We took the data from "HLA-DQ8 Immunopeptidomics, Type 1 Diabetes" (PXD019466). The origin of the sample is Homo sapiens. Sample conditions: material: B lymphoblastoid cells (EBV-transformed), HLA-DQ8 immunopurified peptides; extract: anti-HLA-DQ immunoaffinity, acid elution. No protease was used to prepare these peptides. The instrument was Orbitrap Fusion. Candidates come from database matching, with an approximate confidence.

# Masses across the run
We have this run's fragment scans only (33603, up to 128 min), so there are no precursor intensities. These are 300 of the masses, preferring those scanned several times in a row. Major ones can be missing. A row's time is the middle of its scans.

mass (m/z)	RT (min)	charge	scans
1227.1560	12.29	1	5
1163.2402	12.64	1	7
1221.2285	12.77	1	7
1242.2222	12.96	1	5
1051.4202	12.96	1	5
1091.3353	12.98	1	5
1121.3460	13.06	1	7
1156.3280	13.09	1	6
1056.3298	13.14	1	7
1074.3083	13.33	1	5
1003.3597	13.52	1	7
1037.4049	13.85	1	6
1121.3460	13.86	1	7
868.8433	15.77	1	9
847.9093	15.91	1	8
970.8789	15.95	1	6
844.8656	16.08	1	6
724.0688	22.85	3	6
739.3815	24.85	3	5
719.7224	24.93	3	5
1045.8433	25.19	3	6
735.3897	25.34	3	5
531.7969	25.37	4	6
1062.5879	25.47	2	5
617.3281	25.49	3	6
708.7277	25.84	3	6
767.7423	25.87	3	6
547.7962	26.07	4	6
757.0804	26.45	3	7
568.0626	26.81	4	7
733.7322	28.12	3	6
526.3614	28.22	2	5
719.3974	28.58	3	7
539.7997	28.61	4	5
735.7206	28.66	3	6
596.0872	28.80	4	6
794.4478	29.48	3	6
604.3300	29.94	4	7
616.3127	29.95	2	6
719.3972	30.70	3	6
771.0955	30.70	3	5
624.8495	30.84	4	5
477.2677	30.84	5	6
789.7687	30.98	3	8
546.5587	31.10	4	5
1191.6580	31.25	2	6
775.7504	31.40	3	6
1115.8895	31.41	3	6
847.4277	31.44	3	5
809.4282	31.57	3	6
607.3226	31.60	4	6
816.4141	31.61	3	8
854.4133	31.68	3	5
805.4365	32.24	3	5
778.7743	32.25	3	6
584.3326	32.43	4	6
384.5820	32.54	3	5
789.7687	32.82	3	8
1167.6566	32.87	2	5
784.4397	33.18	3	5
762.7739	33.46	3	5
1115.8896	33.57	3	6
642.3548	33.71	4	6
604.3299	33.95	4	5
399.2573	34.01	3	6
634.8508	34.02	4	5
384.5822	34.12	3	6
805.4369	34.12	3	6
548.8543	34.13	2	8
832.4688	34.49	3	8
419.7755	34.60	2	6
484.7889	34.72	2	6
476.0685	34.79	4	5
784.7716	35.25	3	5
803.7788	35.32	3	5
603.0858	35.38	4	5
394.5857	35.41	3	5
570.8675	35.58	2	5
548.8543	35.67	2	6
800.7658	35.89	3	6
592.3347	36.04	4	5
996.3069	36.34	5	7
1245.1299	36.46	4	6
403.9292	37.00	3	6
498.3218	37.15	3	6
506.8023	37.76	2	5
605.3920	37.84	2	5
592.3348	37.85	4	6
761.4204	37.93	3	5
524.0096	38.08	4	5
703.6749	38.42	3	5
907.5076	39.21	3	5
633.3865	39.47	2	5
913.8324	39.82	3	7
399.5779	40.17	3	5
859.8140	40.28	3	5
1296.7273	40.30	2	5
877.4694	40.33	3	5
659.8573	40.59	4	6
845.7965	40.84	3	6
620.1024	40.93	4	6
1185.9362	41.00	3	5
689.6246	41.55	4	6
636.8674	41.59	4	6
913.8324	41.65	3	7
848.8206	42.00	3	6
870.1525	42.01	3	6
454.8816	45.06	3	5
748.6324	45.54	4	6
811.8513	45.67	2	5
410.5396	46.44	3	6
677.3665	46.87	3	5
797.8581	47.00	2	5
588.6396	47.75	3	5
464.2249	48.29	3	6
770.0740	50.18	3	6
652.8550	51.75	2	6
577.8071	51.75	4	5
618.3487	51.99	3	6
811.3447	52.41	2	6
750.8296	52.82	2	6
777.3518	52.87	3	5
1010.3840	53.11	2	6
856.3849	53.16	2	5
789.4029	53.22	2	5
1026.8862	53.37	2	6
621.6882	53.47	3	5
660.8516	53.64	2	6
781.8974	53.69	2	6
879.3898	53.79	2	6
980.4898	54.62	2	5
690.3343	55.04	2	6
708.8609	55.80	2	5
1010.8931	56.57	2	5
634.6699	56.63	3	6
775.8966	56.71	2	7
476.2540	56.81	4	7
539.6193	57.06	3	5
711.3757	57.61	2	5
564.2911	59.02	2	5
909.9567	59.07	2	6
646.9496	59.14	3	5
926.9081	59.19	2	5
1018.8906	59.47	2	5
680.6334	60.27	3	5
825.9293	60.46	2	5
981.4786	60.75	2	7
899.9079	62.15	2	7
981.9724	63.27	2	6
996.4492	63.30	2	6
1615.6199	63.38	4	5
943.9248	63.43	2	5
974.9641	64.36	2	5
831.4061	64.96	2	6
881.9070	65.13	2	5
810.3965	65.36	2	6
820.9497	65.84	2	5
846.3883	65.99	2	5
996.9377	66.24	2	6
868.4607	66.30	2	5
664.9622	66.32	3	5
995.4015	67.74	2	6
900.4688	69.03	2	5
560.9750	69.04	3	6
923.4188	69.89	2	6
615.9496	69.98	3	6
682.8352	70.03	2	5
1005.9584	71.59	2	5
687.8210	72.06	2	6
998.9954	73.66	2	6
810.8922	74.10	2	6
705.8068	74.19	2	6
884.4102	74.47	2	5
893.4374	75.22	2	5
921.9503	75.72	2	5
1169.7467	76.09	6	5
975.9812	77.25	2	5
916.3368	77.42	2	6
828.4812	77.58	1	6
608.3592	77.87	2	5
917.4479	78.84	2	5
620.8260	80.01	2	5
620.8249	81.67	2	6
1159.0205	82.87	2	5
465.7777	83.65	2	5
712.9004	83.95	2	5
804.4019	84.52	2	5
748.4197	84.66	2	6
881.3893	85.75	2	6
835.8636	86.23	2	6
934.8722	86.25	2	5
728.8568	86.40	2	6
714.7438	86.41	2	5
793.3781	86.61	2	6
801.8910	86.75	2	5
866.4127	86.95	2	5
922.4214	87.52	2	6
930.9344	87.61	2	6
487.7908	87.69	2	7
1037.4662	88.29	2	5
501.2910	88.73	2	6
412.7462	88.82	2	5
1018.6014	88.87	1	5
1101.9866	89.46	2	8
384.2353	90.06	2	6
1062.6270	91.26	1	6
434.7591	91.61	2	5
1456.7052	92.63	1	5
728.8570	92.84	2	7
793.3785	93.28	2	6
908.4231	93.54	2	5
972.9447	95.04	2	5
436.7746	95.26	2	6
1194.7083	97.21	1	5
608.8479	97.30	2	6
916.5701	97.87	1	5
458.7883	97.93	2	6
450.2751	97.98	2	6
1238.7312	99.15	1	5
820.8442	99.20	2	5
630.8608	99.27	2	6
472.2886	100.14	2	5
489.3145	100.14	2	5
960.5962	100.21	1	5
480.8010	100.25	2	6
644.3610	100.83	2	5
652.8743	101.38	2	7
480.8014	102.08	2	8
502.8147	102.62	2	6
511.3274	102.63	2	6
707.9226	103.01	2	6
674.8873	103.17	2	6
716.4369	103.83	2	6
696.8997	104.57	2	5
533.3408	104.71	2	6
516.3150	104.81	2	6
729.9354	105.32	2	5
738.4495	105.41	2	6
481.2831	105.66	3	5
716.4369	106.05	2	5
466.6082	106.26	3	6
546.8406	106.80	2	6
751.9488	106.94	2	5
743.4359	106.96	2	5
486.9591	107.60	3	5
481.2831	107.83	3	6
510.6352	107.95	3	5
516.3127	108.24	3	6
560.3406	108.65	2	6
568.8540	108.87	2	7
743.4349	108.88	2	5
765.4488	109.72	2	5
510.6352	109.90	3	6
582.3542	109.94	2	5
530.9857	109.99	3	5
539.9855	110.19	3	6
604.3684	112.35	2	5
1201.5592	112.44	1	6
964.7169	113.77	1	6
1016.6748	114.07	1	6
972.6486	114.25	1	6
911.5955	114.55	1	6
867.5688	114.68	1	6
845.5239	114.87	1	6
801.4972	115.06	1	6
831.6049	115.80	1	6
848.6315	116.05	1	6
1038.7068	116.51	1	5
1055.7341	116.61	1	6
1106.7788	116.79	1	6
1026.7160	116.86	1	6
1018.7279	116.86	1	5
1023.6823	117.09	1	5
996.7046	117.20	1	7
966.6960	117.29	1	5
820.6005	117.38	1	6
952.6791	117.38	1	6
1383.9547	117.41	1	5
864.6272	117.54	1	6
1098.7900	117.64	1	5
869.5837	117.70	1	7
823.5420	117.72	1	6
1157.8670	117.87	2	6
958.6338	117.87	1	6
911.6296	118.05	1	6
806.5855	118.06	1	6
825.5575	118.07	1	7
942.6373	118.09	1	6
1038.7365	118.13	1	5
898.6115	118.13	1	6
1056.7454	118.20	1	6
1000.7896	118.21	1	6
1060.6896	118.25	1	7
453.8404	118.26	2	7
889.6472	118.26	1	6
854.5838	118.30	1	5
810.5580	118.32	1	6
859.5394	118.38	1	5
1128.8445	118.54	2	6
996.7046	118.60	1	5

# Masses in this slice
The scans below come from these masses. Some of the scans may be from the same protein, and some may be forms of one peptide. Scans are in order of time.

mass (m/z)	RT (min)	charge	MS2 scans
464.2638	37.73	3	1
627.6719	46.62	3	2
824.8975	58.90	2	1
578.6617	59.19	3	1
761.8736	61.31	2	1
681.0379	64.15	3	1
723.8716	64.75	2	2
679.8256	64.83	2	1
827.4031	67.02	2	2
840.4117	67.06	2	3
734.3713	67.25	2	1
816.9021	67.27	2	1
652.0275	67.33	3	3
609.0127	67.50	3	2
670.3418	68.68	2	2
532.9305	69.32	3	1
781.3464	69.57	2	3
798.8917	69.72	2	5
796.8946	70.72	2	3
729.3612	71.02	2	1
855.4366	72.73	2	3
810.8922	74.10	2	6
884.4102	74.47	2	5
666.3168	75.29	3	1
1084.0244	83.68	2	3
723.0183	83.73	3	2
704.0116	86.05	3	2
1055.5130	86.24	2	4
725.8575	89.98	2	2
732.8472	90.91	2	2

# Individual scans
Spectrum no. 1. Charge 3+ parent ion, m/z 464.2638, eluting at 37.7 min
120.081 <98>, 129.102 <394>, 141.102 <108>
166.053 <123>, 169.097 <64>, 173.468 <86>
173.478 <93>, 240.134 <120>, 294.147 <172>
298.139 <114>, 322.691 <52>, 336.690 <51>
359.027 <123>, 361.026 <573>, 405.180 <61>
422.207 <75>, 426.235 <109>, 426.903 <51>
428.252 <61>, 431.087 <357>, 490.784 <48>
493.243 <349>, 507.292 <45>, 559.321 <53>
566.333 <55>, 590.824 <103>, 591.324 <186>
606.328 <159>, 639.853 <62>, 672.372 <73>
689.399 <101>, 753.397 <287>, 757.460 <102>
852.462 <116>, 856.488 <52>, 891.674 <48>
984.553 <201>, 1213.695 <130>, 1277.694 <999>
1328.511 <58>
Peptide call: IPAEKVFLAQKM[Oxidation] (confidence 99%)
Source protein: Pyruvate kinase PKM (PKM, P14618) (or a close relative)
Fragment ions:
1277.69: y11+
493.24: y4+
753.40: y6+
294.15: y2+
606.33: y5+
1213.70: y11-CH4SO+
166.05: y1+
852.46: y7+
298.14: internal-PAE
426.24: internal-PAEK
141.10: internal-PA-CO
590.82: y10++
689.40: y6-CH4SO+
120.08: Imm-F
422.21: y3+
672.37: internal-PAEKVF
169.10: internal-PA
428.25: internal-AEKV
405.18: y3-NH3+
490.78: y8++

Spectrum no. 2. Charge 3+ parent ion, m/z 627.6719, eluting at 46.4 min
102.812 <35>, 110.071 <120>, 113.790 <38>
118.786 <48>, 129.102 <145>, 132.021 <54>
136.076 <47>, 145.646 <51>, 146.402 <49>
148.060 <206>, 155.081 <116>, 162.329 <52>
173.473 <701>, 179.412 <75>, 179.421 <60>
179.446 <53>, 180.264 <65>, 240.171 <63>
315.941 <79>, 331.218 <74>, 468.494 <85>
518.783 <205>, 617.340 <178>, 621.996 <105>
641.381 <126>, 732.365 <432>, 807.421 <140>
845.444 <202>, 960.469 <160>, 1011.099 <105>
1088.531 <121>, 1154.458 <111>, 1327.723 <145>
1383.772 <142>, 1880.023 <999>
Peptide call: GPLKFLHQDIDSGQGIR (confidence 90%)
Source protein: Cation-independent mannose-6-phosphate receptor (IGF2R, P11717)
Fragment ions:
732.37: y7+
518.78: b9++
845.44: y8+
617.34: y6+
960.47: y9+
807.42: y14++
1088.53: y10+
110.07: Imm-H
155.08: b2+
622.00: prec-NH3+++
240.17: a3+

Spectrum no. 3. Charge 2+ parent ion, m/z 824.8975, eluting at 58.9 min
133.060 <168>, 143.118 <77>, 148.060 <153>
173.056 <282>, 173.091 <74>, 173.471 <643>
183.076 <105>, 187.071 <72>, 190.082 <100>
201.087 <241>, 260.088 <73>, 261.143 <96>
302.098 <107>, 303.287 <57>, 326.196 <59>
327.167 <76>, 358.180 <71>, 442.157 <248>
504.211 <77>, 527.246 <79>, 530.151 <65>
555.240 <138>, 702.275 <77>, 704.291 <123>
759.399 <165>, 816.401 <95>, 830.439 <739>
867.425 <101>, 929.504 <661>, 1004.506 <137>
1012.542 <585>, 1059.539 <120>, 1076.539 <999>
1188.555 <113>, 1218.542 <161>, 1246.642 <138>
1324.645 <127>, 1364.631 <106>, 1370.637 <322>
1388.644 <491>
Peptide call: EASDGIM[Oxidation]VARGDLGIE (confidence 99%)
Source protein: Pyruvate kinase PKM (PKM, P14618)
Fragment ions:
1076.54: y10+
830.44: y8+
929.50: y9+
1012.54: y10-CH4SO+
1388.64: b14+
1370.64: b14-H2O+
173.06: internal-DG
442.16: b5-H2O+
201.09: b2+
759.40: y7+
1218.54: b12+
148.06: y1+
555.24: b6-H2O+
1246.64: y12+
1324.65: b14-CH4SO+
183.08: b2-H2O+
261.14: y2+
702.28: b7-H2O+
173.09: a2+
260.09: internal-SDG

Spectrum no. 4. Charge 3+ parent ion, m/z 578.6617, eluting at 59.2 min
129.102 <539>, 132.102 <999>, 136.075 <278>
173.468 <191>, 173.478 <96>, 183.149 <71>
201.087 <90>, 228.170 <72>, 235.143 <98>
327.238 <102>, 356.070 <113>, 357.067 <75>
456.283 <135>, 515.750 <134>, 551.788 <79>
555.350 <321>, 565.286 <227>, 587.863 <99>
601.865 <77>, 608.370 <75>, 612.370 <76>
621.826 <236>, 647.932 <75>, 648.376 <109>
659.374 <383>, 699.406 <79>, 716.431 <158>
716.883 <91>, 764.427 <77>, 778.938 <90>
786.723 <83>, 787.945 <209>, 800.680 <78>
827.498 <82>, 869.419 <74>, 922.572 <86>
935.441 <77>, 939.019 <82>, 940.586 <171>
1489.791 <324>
Peptide call: KVVEVGSKIYVDDGLI (confidence 99%)
Source protein: Pyruvate kinase PKM (PKM, P14618)
Fragment ions:
132.10: y1+
659.37: b12++
1489.79: b14+
555.35: b5+
136.08: Imm-Y
940.59: b9+
456.28: b4+
327.24: b3+
716.88: b13++
922.57: b9-H2O+
827.50: b8+
699.41: b7+
601.87: b11++
612.37: b6+
228.17: b2+

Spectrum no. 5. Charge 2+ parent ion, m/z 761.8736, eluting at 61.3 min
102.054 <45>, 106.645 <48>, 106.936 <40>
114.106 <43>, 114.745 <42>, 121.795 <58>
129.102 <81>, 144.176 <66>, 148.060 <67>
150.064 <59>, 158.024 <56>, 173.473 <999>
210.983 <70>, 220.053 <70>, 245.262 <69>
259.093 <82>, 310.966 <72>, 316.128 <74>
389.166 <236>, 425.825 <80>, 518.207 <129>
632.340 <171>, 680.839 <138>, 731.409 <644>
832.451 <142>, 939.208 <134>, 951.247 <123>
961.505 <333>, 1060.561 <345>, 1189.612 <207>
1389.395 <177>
Peptide call: KGADFLVTEVENGGS (confidence 99%)
Source protein: Pyruvate kinase PKM (PKM, P14618)
Fragment ions:
731.41: b7+
1060.56: b10+
961.51: b9+
1189.61: b11+
632.34: b6+
832.45: b8+
680.84: b13++
316.13: y4-H2O+
102.05: Imm-E

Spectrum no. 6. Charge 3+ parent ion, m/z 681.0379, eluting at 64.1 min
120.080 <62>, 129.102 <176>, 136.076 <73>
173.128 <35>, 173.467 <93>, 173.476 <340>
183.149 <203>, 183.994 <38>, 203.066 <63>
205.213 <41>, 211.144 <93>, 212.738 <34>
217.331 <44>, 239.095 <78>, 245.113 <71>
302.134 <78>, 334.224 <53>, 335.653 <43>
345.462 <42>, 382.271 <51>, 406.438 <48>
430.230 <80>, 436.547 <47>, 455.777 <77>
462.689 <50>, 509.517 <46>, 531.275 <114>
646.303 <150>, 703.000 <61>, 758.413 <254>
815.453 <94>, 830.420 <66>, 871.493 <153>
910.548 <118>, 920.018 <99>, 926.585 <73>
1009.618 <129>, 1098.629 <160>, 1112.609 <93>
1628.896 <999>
Peptide call: SDPILYRPVAVALDTKGPE (confidence 99%)
Source protein: Pyruvate kinase PKM (PKM, P14618)
Fragment ions:
1628.90: y15+
758.41: y14++
183.15: internal-PI-CO
871.49: y16++
646.30: y6+
531.28: y5+
920.02: y17++
211.14: internal-PI
1112.61: b10+
430.23: y4+
302.13: y3+
136.08: Imm-Y
245.11: y2+
830.42: y8+
203.07: b2+

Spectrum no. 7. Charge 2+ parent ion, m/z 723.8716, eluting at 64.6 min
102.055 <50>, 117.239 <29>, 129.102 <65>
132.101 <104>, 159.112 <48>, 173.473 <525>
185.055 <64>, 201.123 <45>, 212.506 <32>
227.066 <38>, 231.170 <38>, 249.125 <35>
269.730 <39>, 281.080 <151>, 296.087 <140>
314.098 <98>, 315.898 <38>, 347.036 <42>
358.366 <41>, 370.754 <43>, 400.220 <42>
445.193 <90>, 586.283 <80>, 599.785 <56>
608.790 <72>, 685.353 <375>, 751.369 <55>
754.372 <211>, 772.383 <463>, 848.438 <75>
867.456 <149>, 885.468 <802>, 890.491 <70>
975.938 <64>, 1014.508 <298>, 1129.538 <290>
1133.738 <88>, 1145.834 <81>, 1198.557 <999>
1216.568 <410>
Peptide call: KDGVADVSIEDSVI (confidence 99%)
Source protein: Superoxide dismutase [Cu-Zn] (SOD1, P00441)
Fragment ions:
1198.56: b12-H2O+
885.47: b9+
772.38: b8+
1216.57: b12+
685.35: b7+
1014.51: b10+
1129.54: b11+
754.37: b8-H2O+
867.46: b9-H2O+
132.10: y1+
445.19: internal-SIED
586.28: b6+
608.79: b12++
599.79: b12-H2O++
102.06: Imm-E
201.12: internal-SI
400.22: b4+
231.17: y2+

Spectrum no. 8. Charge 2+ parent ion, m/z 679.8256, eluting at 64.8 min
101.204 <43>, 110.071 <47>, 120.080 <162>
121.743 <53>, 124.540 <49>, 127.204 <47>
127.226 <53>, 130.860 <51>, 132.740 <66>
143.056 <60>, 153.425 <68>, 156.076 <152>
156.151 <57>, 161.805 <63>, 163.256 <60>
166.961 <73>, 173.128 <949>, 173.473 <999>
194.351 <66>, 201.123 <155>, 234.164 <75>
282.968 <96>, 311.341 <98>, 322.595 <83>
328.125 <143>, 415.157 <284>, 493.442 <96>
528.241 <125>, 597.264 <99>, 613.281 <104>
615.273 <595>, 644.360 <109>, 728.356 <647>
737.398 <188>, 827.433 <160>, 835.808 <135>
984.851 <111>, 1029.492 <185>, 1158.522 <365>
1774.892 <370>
Peptide call: SIEDSVISLSGDH (confidence 99%)
Source protein: Superoxide dismutase [Cu-Zn] (SOD1, P00441)
Fragment ions:
173.13: a2+
728.36: y7+
615.27: y6+
1158.52: y11+
415.16: y4+
1029.49: y10+
827.43: y8+
201.12: b2+
156.08: y1+
328.13: y3+
528.24: y5+
613.28: b6-H2O+
597.26: y6-H2O+
110.07: Imm-H

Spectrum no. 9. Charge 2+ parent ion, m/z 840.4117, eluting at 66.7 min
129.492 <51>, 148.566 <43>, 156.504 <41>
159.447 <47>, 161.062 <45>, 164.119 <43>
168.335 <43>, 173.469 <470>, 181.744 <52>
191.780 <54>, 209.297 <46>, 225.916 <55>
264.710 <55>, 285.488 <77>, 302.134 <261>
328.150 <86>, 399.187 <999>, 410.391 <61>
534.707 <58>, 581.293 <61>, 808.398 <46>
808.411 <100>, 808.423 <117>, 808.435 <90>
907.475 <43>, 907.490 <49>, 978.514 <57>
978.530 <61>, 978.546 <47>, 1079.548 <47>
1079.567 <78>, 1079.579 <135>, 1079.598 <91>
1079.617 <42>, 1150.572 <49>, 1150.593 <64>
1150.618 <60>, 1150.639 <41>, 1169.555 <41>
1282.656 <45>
Peptide call: SDPTEATAVGAVEASFK (confidence 90%)
Source protein: Pyruvate kinase PKM (PKM, P14618)
Fragment ions:
1079.58: y11+
808.42: y8+
978.53: y10+
581.29: y5+
1150.62: y12+
907.49: y9+

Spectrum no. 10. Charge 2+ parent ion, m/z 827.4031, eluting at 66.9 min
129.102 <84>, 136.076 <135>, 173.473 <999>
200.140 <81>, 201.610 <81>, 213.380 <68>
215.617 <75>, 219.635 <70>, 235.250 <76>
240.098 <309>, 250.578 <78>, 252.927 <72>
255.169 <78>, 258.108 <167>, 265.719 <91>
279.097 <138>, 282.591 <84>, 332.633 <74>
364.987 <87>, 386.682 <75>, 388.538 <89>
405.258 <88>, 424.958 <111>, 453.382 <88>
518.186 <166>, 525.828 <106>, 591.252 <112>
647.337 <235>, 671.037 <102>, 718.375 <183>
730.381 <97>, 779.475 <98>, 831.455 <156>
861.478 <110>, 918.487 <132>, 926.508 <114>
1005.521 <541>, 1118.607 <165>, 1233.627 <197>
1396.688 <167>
Peptide call: EQYDLSSLAKSEGGLG (confidence 99%)
Source protein: Cation-independent mannose-6-phosphate receptor (IGF2R, P11717)
Fragment ions:
1005.52: y11+
240.10: b2-H2O+
647.34: y7+
1233.63: y13+
718.38: y8+
1396.69: y14+
258.11: b2+
518.19: b4-H2O+
1118.61: y12+
831.46: y9+
279.10: internal-YD
136.08: Imm-Y
918.49: y10+
200.14: internal-AK

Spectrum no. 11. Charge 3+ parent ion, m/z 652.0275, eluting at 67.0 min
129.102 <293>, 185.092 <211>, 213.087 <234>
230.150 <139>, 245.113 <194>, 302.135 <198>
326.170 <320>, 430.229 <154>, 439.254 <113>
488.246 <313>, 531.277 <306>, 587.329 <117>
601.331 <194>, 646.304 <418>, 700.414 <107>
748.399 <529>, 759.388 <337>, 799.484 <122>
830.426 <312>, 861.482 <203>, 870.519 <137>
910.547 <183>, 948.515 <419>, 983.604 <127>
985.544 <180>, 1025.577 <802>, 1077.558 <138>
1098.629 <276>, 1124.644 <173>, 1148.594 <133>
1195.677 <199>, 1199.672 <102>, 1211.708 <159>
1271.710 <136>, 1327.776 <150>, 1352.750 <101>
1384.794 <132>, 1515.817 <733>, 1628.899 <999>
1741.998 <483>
Compared with scan 6, the neutral mass is about 87.03 Da lighter. The peaks in common include scan 6's y2+, y3+, y4+, y5+, y6+, y8+ and y15+. Moved by the same mass: scan 6's b10+ to 1025.58 (b9+ here).
Peptide call: DPILYRPVAVALDTKGPE (confidence 99%)
Source protein: Pyruvate kinase PKM (PKM, P14618)
Fragment ions:
1628.90: y15+
1025.58: b9+
1515.82: y14+
1742.00: y16+
646.30: y6+
759.39: y7+
326.17: b3+
830.43: y8+
531.28: y5+
213.09: b2+
185.09: a2+
1195.68: b11+
302.14: y3+
245.11: y2+
1124.64: b10+
430.23: y4+
230.15: internal-TK
439.25: b4+
1352.75: y13+

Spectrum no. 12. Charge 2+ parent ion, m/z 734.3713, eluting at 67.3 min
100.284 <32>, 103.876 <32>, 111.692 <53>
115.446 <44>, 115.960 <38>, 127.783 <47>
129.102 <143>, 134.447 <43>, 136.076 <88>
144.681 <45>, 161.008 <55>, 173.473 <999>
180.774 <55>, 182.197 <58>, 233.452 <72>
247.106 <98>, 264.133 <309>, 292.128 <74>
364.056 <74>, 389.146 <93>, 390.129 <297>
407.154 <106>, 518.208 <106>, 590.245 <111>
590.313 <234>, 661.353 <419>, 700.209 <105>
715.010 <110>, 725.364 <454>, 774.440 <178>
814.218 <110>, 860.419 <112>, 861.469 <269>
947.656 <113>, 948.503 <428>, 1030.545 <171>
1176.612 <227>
Peptide call: QYDLSSLAKSEGGL (confidence 99%)
Source protein: Cation-independent mannose-6-phosphate receptor (IGF2R, P11717)
Fragment ions:
725.36: prec-H2O++
948.50: y10+
661.35: y7+
264.13: a2+
390.13: b3-NH3+
861.47: y9+
590.31: y6+
1176.61: y12+
774.44: y8+
860.42: b8-H2O+
590.25: b5-NH3+
407.15: b3+
389.15: b3-H2O+
136.08: Imm-Y
292.13: b2+

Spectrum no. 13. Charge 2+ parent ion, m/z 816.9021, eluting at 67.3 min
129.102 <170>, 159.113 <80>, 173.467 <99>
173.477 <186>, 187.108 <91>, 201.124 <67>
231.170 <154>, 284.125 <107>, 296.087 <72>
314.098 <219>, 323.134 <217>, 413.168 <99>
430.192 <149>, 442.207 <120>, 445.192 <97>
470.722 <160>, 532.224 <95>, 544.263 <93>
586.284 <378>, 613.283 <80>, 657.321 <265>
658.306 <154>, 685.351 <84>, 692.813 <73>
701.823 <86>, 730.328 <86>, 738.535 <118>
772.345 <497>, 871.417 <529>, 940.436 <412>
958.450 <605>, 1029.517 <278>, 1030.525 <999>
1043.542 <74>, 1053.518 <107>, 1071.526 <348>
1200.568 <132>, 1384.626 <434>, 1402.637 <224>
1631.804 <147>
Compared with scan 7, the neutral mass is about 186.06 Da heavier. The peaks in common include that scan's y2+. Shifted by that mass: scan 7's b4+ to 586.28 (b6+ here), b6+ to 772.35 (b8+ here), b7+ to 871.42 (b9+ here), b8+ to 958.45 (b10+ here), b9+ to 1071.53 (b11+ here).
Peptide call: ADKDGVADVSIEDSVI (confidence 99%)
Source protein: Superoxide dismutase [Cu-Zn] (SOD1, P00441)
Fragment ions:
958.45: b10+
871.42: b9+
772.35: b8+
1384.63: b14-H2O+
940.44: b10-H2O+
586.28: b6+
1071.53: b11+
1029.52: y10-H2O+
657.32: b7+
1402.64: b14+
470.72: b10-H2O++
231.17: y2+
658.31: b13++
430.19: b4+
1200.57: b12+
1053.52: b11-H2O+
413.17: b4-NH3+
445.19: internal-SIED
544.26: y5-H2O+
187.11: internal-VS
701.82: b14++
159.11: internal-VS-CO
1043.54: a11+
692.81: b14-H2O++
201.12: internal-SI

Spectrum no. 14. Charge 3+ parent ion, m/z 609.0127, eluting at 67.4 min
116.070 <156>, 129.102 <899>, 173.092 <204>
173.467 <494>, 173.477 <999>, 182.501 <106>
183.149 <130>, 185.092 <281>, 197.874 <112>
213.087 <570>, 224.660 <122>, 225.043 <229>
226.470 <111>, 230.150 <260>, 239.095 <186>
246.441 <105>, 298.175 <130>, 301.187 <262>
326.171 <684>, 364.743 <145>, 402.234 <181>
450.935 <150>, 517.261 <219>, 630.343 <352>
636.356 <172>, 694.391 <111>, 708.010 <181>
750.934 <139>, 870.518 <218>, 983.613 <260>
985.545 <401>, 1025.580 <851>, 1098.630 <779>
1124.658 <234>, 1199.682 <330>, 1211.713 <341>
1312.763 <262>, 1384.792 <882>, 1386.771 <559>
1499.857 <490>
Relative to scan 11, this peptide measures about 129.04 Da lighter. Shared peaks include that scan's b2+, b3+ and b9+. Moved by the same mass: that scan's y2+ to 116.07 (y1+ here), y3+ to 173.09 (y2+ here), y4+ to 301.19 (y3+ here), y5+ to 402.23 (y4+ here), y6+ to 517.26 (y5+ here).
Peptide call: DPILYRPVAVALDTKGP (confidence 99%)
Source protein: Pyruvate kinase PKM (PKM, P14618)
Fragment ions:
1025.58: b9+
326.17: b3+
213.09: b2+
1386.77: y13+
1499.86: y14+
630.34: y6+
185.09: a2+
301.19: y3+
517.26: y5+
173.09: y2+
402.23: y4+
116.07: y1+
298.18: a3+

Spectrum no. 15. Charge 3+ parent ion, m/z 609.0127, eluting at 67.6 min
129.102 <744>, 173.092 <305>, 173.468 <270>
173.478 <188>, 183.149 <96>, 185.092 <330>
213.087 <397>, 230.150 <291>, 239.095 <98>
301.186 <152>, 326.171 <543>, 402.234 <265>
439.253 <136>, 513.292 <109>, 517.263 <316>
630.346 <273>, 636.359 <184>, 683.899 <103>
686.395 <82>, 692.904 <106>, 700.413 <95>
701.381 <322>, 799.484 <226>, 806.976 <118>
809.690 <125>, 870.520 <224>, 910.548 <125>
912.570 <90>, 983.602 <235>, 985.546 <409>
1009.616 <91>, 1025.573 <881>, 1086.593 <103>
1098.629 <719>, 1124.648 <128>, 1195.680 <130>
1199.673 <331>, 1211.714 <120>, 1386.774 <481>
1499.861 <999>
The same precursor as scan 14 and at about the same time. The peaks in common include scan 14's b9+, y2+, y3+, y4+, y5+, y6+, y13+ and y14+.
Peptide call: DPILYRPVAVALDTKGP (confidence 99%)
Source protein: Pyruvate kinase PKM (PKM, P14618)
Fragment ions:
1499.86: y14+
1025.57: b9+
326.17: b3+
1386.77: y13+
213.09: b2+
185.09: a2+
701.38: y7+
517.26: y5+
173.09: y2+
230.15: internal-TK
630.35: y6+
402.23: y4+
301.19: y3+
439.25: b4+
1195.68: b11+
1124.65: b10+
806.98: y15++
513.29: b9++

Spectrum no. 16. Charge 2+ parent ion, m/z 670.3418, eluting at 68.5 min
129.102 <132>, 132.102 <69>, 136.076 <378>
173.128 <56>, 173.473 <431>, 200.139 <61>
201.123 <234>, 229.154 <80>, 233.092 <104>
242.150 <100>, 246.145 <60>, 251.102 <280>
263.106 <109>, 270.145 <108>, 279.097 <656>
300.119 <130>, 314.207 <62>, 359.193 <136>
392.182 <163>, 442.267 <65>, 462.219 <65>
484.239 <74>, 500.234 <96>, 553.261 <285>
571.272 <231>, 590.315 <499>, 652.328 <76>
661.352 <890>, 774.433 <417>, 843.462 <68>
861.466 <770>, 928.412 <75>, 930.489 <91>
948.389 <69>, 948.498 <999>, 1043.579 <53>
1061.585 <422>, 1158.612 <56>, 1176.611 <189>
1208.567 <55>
Relative to scan 12, the neutral mass is about 128.06 Da lighter. Recurring here: that scan's y6+, y7+, y8+, y9+, y10+ and y12+. Moved by the same mass: that scan's b3+ to 279.10 (b2+ here).
Peptide call: YDLSSLAKSEGGL (confidence 99%)
Source protein: Cation-independent mannose-6-phosphate receptor (IGF2R, P11717)
Fragment ions:
948.50: y10+
661.35: y7+
861.47: y9+
279.10: b2+
590.32: y6+
1061.59: y11+
774.43: y8+
136.08: Imm-Y
251.10: a2+
201.12: internal-LS
1176.61: y12+
392.18: b3+
359.19: internal-SSLA
930.49: y10-H2O+
132.10: y1+
843.46: y9-H2O+
462.22: y5+
200.14: internal-AK
246.15: y3+
173.13: internal-LS-CO
1208.57: b12+
1043.58: y11-H2O+

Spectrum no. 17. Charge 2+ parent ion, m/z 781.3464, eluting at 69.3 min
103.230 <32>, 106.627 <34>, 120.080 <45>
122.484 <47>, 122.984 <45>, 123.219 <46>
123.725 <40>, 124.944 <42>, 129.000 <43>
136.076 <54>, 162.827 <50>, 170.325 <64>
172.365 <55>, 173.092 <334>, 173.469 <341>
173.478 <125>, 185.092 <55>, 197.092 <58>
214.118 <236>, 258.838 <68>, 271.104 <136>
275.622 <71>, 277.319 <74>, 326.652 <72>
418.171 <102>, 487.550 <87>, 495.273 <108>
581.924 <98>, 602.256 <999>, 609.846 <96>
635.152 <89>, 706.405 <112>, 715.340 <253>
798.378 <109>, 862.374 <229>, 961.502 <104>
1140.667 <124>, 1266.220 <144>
Peptide call: VNEDEIM[Oxidation]LPSFHD (confidence 99%)
Source protein: Lymphocyte antigen 75 (LY75, O60449)
Fragment ions:
602.26: y5+
715.34: y6+
214.12: b2+
862.37: y7+
271.10: y2+
798.38: y7-CH4SO+
418.17: y3+
197.09: b2-NH3+
185.09: internal-PS
120.08: Imm-F

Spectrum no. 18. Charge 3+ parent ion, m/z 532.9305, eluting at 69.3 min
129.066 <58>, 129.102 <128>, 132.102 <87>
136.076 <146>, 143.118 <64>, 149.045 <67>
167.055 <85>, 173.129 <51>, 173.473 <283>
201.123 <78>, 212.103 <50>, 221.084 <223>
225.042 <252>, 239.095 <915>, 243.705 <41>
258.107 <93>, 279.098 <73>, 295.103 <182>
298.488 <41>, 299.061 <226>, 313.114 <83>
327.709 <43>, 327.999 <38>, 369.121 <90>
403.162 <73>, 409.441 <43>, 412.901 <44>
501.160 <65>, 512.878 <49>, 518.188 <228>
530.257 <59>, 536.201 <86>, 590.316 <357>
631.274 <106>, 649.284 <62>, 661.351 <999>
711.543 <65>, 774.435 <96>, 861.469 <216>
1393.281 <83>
Against scan 10, the neutral mass is about 57.02 Da lighter. Shared peaks include that scan's b2+. Moved by the same mass: that scan's y7+ to 590.32 (y6+ here), y8+ to 661.35 (y7+ here), y9+ to 774.44 (y8+ here), y10+ to 861.47 (y9+ here).
Peptide call: EQYDLSSLAKSEGGL (confidence 99%)
Source protein: Cation-independent mannose-6-phosphate receptor (IGF2R, P11717)
Fragment ions:
661.35: y7+
590.32: y6+
518.19: b4-H2O+
861.47: y9+
136.08: Imm-Y
631.27: b5-H2O+
774.44: y8+
258.11: b2+
132.10: y1+
536.20: b4+
201.12: internal-LS
403.16: b3-H2O+
279.10: internal-YD
649.28: b5+
173.13: internal-LS-CO

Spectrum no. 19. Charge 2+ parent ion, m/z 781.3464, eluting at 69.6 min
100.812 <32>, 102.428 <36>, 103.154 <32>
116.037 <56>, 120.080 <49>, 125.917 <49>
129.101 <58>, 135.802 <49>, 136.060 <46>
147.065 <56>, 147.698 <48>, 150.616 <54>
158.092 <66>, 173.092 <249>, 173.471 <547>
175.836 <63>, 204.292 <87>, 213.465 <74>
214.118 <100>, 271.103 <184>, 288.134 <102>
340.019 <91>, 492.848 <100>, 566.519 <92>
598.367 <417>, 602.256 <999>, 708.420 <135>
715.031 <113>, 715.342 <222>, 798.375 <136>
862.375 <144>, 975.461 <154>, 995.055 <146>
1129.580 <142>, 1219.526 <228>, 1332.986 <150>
The same precursor as scan 17 and at about the same time. The peaks in common include that scan's b2+, y2+, y5+, y6+ and y7+.
Peptide call: VNEDEIM[Oxidation]LPSFHD (confidence 99%)
Source protein: Lymphocyte antigen 75 (LY75, O60449)
Fragment ions:
602.26: y5+
1219.53: y10+
715.34: y6+
271.10: y2+
975.46: y8+
862.38: y7+
798.38: y7-CH4SO+
214.12: b2+
120.08: Imm-F

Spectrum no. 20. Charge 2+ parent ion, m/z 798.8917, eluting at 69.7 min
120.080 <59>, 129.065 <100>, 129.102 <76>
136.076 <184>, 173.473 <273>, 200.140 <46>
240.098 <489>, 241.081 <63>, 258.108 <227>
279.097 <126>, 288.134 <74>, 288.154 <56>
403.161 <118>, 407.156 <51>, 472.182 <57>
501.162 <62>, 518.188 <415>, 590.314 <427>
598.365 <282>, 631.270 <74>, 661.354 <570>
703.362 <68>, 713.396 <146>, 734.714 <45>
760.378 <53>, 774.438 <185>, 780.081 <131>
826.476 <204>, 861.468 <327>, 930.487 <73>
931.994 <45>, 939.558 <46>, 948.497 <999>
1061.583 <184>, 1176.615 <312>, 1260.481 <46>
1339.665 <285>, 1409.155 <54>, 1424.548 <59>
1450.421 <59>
The same neutral mass as scan 18, in a different charge state and at about the same time. The peaks in common include that scan's b2+, y6+, y7+, y8+ and y9+.
Peptide call: EQYDLSSLAKSEGGL (confidence 99%)
Source protein: Cation-independent mannose-6-phosphate receptor (IGF2R, P11717)
Fragment ions:
948.50: y10+
661.35: y7+
240.10: b2-H2O+
590.31: y6+
518.19: b4-H2O+
861.47: y9+
1176.62: y12+
1339.67: y13+
258.11: b2+
774.44: y8+
1061.58: y11+
136.08: Imm-Y
279.10: internal-YD
403.16: b3-H2O+
631.27: b5-H2O+
930.49: y10-H2O+
241.08: b2-NH3+
288.15: internal-LSS
407.16: internal-QYD
200.14: internal-AK

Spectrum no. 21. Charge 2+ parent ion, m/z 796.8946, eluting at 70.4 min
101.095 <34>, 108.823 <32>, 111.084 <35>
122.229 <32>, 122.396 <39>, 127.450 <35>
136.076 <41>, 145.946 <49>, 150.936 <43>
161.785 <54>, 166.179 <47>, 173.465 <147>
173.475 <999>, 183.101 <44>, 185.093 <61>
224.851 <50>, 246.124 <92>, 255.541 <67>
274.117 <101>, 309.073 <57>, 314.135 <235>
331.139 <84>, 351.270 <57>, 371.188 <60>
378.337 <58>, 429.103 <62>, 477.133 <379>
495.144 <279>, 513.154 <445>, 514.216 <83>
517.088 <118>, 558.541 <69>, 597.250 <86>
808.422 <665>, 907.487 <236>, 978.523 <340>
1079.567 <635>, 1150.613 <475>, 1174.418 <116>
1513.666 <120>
Against scan 9, the neutral mass is about 87.03 Da lighter. Recurring here: scan 9's y8+, y9+, y10+, y11+ and y12+.
Peptide call: DPTEATAVGAVEASFK (confidence 90%)
Source protein: Pyruvate kinase PKM (PKM, P14618)
Fragment ions:
808.42: y8+
1079.57: y11+
1150.61: y12+
978.52: y10+
907.49: y9+
314.14: b3+
597.25: b6-H2O+
514.22: b5+
185.09: a2+

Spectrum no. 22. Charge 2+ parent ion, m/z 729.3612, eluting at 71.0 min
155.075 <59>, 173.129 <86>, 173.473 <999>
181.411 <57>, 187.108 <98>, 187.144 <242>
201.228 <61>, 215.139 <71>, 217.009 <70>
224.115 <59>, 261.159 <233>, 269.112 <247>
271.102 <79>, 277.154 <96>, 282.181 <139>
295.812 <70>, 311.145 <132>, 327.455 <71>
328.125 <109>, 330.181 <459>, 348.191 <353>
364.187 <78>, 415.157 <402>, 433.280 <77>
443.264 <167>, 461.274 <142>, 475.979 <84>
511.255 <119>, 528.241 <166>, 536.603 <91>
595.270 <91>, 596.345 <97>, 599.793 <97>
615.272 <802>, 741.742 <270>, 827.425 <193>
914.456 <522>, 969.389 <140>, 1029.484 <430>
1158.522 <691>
Compared with scan 8, this peptide measures about 99.07 Da heavier. Shared peaks include that scan's y3+, y4+, y5+, y6+, y8+, y10+ and y11+.
Peptide call: VSIEDSVISLSGDH (confidence 99%)
Source protein: Superoxide dismutase [Cu-Zn] (SOD1, P00441)
Fragment ions:
615.27: y6+
1158.52: y11+
914.46: y9+
1029.48: y10+
415.16: y4+
827.43: y8+
528.24: y5+
282.18: b3-H2O+
328.13: y3+
187.11: b2+
271.10: y2+

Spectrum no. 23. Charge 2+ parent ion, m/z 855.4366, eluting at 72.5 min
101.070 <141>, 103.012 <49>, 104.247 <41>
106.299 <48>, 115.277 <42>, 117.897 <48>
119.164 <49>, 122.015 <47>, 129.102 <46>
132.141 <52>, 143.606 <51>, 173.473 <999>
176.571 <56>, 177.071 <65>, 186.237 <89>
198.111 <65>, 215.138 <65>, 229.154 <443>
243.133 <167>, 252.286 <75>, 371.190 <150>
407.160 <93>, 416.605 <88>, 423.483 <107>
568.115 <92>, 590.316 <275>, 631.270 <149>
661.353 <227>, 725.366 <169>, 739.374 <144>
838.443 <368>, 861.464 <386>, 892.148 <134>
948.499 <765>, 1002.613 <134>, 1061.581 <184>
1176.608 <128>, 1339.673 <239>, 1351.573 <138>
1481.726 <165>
Against scan 18, this peptide measures about 113.09 Da heavier. The peaks in common include that scan's y6+, y7+ and y9+. Shifted by that mass: scan 18's b2+ to 371.19 (b3+ here).
Peptide call: LEQYDLSSLAKSEGGL (confidence 99%)
Source protein: Cation-independent mannose-6-phosphate receptor (IGF2R, P11717)
Fragment ions:
948.50: y10+
861.46: y9+
590.32: y6+
1339.67: y13+
661.35: y7+
1061.58: y11+
725.37: y14-H2O++
243.13: b2+
371.19: b3+
631.27: b5-H2O+
101.07: Imm-Q
1176.61: y12+
215.14: a2+

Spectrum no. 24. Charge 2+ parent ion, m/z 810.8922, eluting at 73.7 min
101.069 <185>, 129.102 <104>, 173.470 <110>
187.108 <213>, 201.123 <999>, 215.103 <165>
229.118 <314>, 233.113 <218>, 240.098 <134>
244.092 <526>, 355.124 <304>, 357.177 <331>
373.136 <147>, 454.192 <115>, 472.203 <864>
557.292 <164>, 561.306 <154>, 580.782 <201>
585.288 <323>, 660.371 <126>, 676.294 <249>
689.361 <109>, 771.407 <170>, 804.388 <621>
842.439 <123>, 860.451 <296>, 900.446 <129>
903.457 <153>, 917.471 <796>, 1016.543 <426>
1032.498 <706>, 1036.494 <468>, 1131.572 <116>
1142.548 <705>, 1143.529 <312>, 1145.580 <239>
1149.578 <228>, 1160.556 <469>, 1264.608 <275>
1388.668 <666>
Peptide call: DIQDLKFGVEQDVD (confidence 99%)
Source protein: Pyruvate kinase PKM (PKM, P14618)
Fragment ions:
201.12: a2+
472.20: b4+
917.47: b8+
1388.67: b12+
244.09: internal-QD
1036.49: y9+
1016.54: b9+
357.18: b3+
585.29: b5+
229.12: b2+
355.12: internal-EQD-H2O
860.45: b7+
1264.61: y11+
1145.58: b10+
1149.58: y10+
233.11: y2+
101.07: Imm-Q
215.10: y2-H2O+
557.29: a5+
373.14: internal-EQD
900.45: b8-NH3+
842.44: b7-H2O+
1131.57: y10-H2O+
454.19: b4-H2O+

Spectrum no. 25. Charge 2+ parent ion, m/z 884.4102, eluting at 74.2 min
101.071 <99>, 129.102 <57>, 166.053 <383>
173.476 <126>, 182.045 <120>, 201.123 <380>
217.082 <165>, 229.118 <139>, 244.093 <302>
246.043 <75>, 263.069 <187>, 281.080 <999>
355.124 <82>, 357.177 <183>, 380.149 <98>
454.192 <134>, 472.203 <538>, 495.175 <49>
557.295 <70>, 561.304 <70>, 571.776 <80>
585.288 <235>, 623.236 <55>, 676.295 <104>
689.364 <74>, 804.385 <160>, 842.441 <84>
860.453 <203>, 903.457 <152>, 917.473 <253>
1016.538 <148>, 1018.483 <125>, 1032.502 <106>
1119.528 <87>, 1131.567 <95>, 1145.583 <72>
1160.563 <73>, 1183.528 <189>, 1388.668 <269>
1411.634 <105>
Compared with scan 24, the neutral mass is about 147.04 Da heavier. Recurring here: scan 24's b3+, b4+, b5+, b7+, b8+, b9+, b10+ and b12+. Moved by the same mass: scan 24's y2+ to 380.15 (y3+ here), y9+ to 1183.53 (y10+ here), y11+ to 1411.63 (y12+ here).
Peptide call: DIQDLKFGVEQDVDM[Oxidation] (confidence 99%)
Source protein: Pyruvate kinase PKM (PKM, P14618)
Fragment ions:
281.08: y2+
472.20: b4+
166.05: y1+
201.12: a2+
244.09: internal-QD
1388.67: b12+
917.47: b8+
585.29: b5+
860.45: b7+
1183.53: y10+
263.07: y2-H2O+
357.18: b3+
217.08: y2-CH4SO+
1016.54: b9+
229.12: b2+
454.19: b4-H2O+
1411.63: y12+
101.07: Imm-Q
380.15: y3+
1119.53: y10-CH4SO+
842.44: b7-H2O+
1145.58: b10+
557.30: a5+
623.24: y5+
495.18: y4+

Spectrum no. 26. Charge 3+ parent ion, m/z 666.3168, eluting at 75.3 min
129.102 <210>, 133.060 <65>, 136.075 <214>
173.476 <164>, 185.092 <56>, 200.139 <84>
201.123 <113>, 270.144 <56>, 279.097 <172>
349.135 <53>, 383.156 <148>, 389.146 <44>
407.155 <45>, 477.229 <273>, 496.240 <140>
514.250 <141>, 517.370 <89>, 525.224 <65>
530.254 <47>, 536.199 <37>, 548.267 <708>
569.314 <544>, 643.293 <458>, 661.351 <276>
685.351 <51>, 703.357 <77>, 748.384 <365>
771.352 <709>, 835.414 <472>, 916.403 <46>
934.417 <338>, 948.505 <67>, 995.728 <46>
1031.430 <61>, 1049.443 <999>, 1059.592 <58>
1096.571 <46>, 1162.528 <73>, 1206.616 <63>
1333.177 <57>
Peptide call: DPSTLEQYDLSSLAKSEGG (confidence 98%)
Source protein: Cation-independent mannose-6-phosphate receptor (IGF2R, P11717)
Fragment ions:
1049.44: b9+
771.35: b7+
548.27: y6+
835.41: y9+
643.29: b6+
748.38: y8+
934.42: b8+
661.35: y7+
477.23: y5+
136.08: Imm-Y
279.10: internal-YD
383.16: b4-H2O+
514.25: b5+
496.24: b5-H2O+
201.12: internal-LS
200.14: internal-AK
1162.53: b10+
948.51: y10+
133.06: y2+
1031.43: b9-H2O+
185.09: a2+
349.14: y4+
530.25: y6-H2O+
916.40: b8-H2O+
407.16: internal-QYD
536.20: internal-EQYD

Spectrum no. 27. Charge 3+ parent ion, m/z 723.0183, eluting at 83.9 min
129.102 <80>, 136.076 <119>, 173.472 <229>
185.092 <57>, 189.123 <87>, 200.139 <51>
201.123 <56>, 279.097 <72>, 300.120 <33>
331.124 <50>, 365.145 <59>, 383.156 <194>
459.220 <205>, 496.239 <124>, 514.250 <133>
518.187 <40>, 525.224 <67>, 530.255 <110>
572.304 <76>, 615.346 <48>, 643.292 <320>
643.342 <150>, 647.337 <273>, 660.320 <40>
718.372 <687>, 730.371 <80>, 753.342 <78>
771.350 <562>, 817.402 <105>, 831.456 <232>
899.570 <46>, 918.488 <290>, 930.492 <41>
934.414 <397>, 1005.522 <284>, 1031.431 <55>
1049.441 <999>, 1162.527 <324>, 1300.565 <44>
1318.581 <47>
Relative to scan 26, the neutral mass is about 170.10 Da heavier. Shared peaks include that scan's b5+, b6+, b7+, b8+, b9+ and b10+. Shifted by that mass: scan 26's y5+ to 647.34 (y7+ here), y6+ to 718.37 (y8+ here), y7+ to 831.46 (y9+ here), y8+ to 918.49 (y10+ here), y9+ to 1005.52 (y11+ here).
Peptide call: DPSTLEQYDLSSLAKSEGGLG (confidence 98%)
Source protein: Cation-independent mannose-6-phosphate receptor (IGF2R, P11717)
Fragment ions:
1049.44: b9+
718.37: y8+
771.35: b7+
934.41: b8+
1162.53: b10+
643.29: b6+
918.49: y10+
1005.52: y11+
647.34: y7+
831.46: y9+
383.16: b4-H2O+
514.25: b5+
496.24: b5-H2O+
136.08: Imm-Y
189.12: y2+
753.34: b7-H2O+
279.10: internal-YD
185.09: a2+
201.12: internal-LS
1031.43: b9-H2O+
200.14: internal-AK
331.12: internal-SEGG
1318.58: b12-H2O+
300.12: b3+

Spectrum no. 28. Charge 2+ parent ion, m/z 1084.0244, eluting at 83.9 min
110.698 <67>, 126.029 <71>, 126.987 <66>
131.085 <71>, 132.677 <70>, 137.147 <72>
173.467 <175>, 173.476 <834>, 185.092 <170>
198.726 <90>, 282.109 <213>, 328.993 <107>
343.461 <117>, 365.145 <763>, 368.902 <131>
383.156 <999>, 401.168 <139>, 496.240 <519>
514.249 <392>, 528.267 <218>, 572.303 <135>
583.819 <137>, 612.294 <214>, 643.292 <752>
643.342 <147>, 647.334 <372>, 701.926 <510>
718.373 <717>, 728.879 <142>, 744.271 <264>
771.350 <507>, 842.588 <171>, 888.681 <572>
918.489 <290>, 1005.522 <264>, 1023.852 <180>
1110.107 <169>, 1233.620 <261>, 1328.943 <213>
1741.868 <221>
The same neutral mass as scan 27, at another charge and at about the same time. The peaks in common include scan 27's b5+, b6+, b7+, y7+, y8+, y10+ and y11+.
Peptide call: DPSTLEQYDLSSLAKSEGGLG (confidence 90%)
Source protein: Cation-independent mannose-6-phosphate receptor (IGF2R, P11717)
Fragment ions:
383.16: b4-H2O+
643.29: b6+
718.37: y8+
496.24: b5-H2O+
771.35: b7+
514.25: b5+
647.33: y7+
918.49: y10+
1005.52: y11+
1233.62: y13+
528.27: internal-PSTLE
282.11: b3-H2O+
185.09: a2+
401.17: b4+

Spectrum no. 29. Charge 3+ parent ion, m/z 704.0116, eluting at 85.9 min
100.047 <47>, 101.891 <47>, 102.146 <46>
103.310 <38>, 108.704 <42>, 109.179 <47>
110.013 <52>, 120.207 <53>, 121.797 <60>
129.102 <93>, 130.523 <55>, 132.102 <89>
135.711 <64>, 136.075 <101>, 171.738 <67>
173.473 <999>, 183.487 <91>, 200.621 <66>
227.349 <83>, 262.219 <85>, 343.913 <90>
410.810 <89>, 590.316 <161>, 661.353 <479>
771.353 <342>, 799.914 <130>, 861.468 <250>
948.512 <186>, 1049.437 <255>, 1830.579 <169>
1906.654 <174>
Compared with scan 27, the neutral mass is about 57.02 Da lighter. Recurring here: scan 27's b7+ and b9+. Moved by the same mass: scan 27's y2+ to 132.10 (y1+ here), y7+ to 590.32 (y6+ here), y8+ to 661.35 (y7+ here), y10+ to 861.47 (y9+ here).
Peptide call: DPSTLEQYDLSSLAKSEGGL (confidence 90%)
Source protein: Cation-independent mannose-6-phosphate receptor (IGF2R, P11717)
Fragment ions:
661.35: y7+
771.35: b7+
1049.44: b9+
861.47: y9+
590.32: y6+
136.08: Imm-Y
132.10: y1+

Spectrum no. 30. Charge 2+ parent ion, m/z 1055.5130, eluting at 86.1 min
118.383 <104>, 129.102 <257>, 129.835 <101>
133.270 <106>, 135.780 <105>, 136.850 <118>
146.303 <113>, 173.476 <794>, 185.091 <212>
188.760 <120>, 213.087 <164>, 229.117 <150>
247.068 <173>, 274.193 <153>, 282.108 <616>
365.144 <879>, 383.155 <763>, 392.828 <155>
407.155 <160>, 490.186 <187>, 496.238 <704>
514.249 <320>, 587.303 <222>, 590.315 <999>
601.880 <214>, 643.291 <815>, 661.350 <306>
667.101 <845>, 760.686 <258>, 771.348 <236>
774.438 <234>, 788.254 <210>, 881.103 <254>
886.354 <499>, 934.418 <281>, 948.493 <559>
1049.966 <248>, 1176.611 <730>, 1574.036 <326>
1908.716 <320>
The same neutral mass as scan 29, at another charge and at about the same time. Recurring here: scan 29's b7+, y6+ and y7+.
Peptide call: DPSTLEQYDLSSLAKSEGGL (confidence 90%)
Source protein: Cation-independent mannose-6-phosphate receptor (IGF2R, P11717)
Fragment ions:
590.32: y6+
643.29: b6+
383.16: b4-H2O+
1176.61: y12+
496.24: b5-H2O+
282.11: b3-H2O+
948.49: y10+
514.25: b5+
661.35: y7+
934.42: b8+
771.35: b7+
774.44: y8+
185.09: a2+
213.09: b2+
407.16: internal-QYD
229.12: internal-DL

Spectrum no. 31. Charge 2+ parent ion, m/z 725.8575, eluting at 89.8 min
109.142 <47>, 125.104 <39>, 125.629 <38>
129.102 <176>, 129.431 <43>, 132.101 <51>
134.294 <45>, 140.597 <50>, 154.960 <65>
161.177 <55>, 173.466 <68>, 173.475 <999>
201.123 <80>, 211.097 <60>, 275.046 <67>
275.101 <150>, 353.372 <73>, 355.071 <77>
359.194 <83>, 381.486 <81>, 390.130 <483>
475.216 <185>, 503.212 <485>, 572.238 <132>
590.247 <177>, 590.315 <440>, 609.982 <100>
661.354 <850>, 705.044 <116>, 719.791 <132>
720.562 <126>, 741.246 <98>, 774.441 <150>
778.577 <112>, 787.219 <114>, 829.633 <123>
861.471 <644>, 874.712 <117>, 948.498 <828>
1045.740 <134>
Against scan 12, the neutral mass is about 17.03 Da lighter. The peaks in common include that scan's y6+, y7+, y8+, y9+ and y10+. Shifted by that mass: that scan's b2+ to 275.10, b3+ to 390.13.
Peptide call: [Gln->pyro-Glu]-QYDLSSLAKSEGGL (confidence 99%)
Source protein: Cation-independent mannose-6-phosphate receptor (IGF2R, P11717)
Fragment ions:
661.35: y7+
948.50: y10+
861.47: y9+
503.21: b4+
390.13: b3+
590.32: y6+
475.22: a4+
590.25: b5+
275.10: b2+
774.44: y8+
572.24: b5-H2O+
359.19: internal-SSLA
201.12: internal-LS
132.10: y1+

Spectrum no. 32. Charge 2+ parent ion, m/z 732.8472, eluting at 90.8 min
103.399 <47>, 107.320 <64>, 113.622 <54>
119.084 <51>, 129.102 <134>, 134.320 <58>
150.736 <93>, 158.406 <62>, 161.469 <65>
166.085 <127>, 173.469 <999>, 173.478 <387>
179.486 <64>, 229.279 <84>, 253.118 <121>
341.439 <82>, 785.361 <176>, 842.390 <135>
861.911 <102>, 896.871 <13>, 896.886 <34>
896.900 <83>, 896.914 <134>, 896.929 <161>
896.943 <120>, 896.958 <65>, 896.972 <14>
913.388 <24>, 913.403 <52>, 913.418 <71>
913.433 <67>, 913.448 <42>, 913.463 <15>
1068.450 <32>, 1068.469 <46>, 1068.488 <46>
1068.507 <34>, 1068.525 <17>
Peptide call: DPTEATAVGAVEASF (confidence 90%)
Source protein: Pyruvate kinase PKM (PKM, P14618)
Fragment ions:
785.36: b8+
842.39: b9+
166.09: y1+
253.12: y2+
913.43: b10+

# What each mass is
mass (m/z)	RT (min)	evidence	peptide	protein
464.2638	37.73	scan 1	IPAEKVFLAQKM[Oxidation]	PKM (or a close relative)
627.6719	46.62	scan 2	GPLKFLHQDIDSGQGIR	IGF2R
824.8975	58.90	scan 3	EASDGIM[Oxidation]VARGDLGIE	PKM
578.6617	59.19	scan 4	KVVEVGSKIYVDDGLI	PKM
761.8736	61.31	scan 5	KGADFLVTEVENGGS	PKM
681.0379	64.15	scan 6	SDPILYRPVAVALDTKGPE	PKM
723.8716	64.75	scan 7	KDGVADVSIEDSVI	SOD1
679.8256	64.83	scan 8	SIEDSVISLSGDH	SOD1
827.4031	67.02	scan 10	EQYDLSSLAKSEGGLG	IGF2R
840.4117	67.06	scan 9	SDPTEATAVGAVEASFK	PKM
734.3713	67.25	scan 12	QYDLSSLAKSEGGL	IGF2R
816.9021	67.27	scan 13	ADKDGVADVSIEDSVI	SOD1
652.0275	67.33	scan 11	DPILYRPVAVALDTKGPE	PKM
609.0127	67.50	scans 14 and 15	DPILYRPVAVALDTKGP	PKM
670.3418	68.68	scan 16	YDLSSLAKSEGGL	IGF2R
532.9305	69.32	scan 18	EQYDLSSLAKSEGGL	IGF2R
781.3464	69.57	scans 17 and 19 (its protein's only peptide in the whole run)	VNEDEIM[Oxidation]LPSFHD	LY75 (rests on one peptide)
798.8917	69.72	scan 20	EQYDLSSLAKSEGGL	IGF2R
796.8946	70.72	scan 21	DPTEATAVGAVEASFK	PKM
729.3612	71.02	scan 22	VSIEDSVISLSGDH	SOD1
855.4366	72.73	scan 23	LEQYDLSSLAKSEGGL	IGF2R
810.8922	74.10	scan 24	DIQDLKFGVEQDVD	PKM
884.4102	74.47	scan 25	DIQDLKFGVEQDVDM[Oxidation]	PKM
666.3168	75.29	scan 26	DPSTLEQYDLSSLAKSEGG	IGF2R
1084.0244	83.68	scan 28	DPSTLEQYDLSSLAKSEGGLG	IGF2R
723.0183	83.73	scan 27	DPSTLEQYDLSSLAKSEGGLG	IGF2R
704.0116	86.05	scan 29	DPSTLEQYDLSSLAKSEGGL	IGF2R
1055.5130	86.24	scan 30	DPSTLEQYDLSSLAKSEGGL	IGF2R
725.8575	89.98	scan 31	[Gln->pyro-Glu]-QYDLSSLAKSEGGL	IGF2R
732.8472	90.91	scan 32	DPTEATAVGAVEASF	PKM

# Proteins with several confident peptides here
- Scans 1, 3, 4, 5, 6, 9, 11, 14, 15, 21, 24, 25 and 32: 12 peptides of Pyruvate kinase PKM (PKM, P14618). These scans cover residues 100-118, 166-181, 188-202, 225-239, 285-312 and 406-422 of its 531 residues. 1 of the peptides could also come from a close relative.
- Scans 2, 10, 12, 16, 18, 20, 23, 26, 27, 28, 29, 30 and 31: 9 peptides of Cation-independent mannose-6-phosphate receptor (IGF2R, P11717). These scans cover residues 771-791 and 1049-1065 of its 2491 residues.
- Scans 7, 8, 13 and 22: 4 peptides of Superoxide dismutase [Cu-Zn] (SOD1, P00441). These scans cover residues 90-111 of its 154 residues.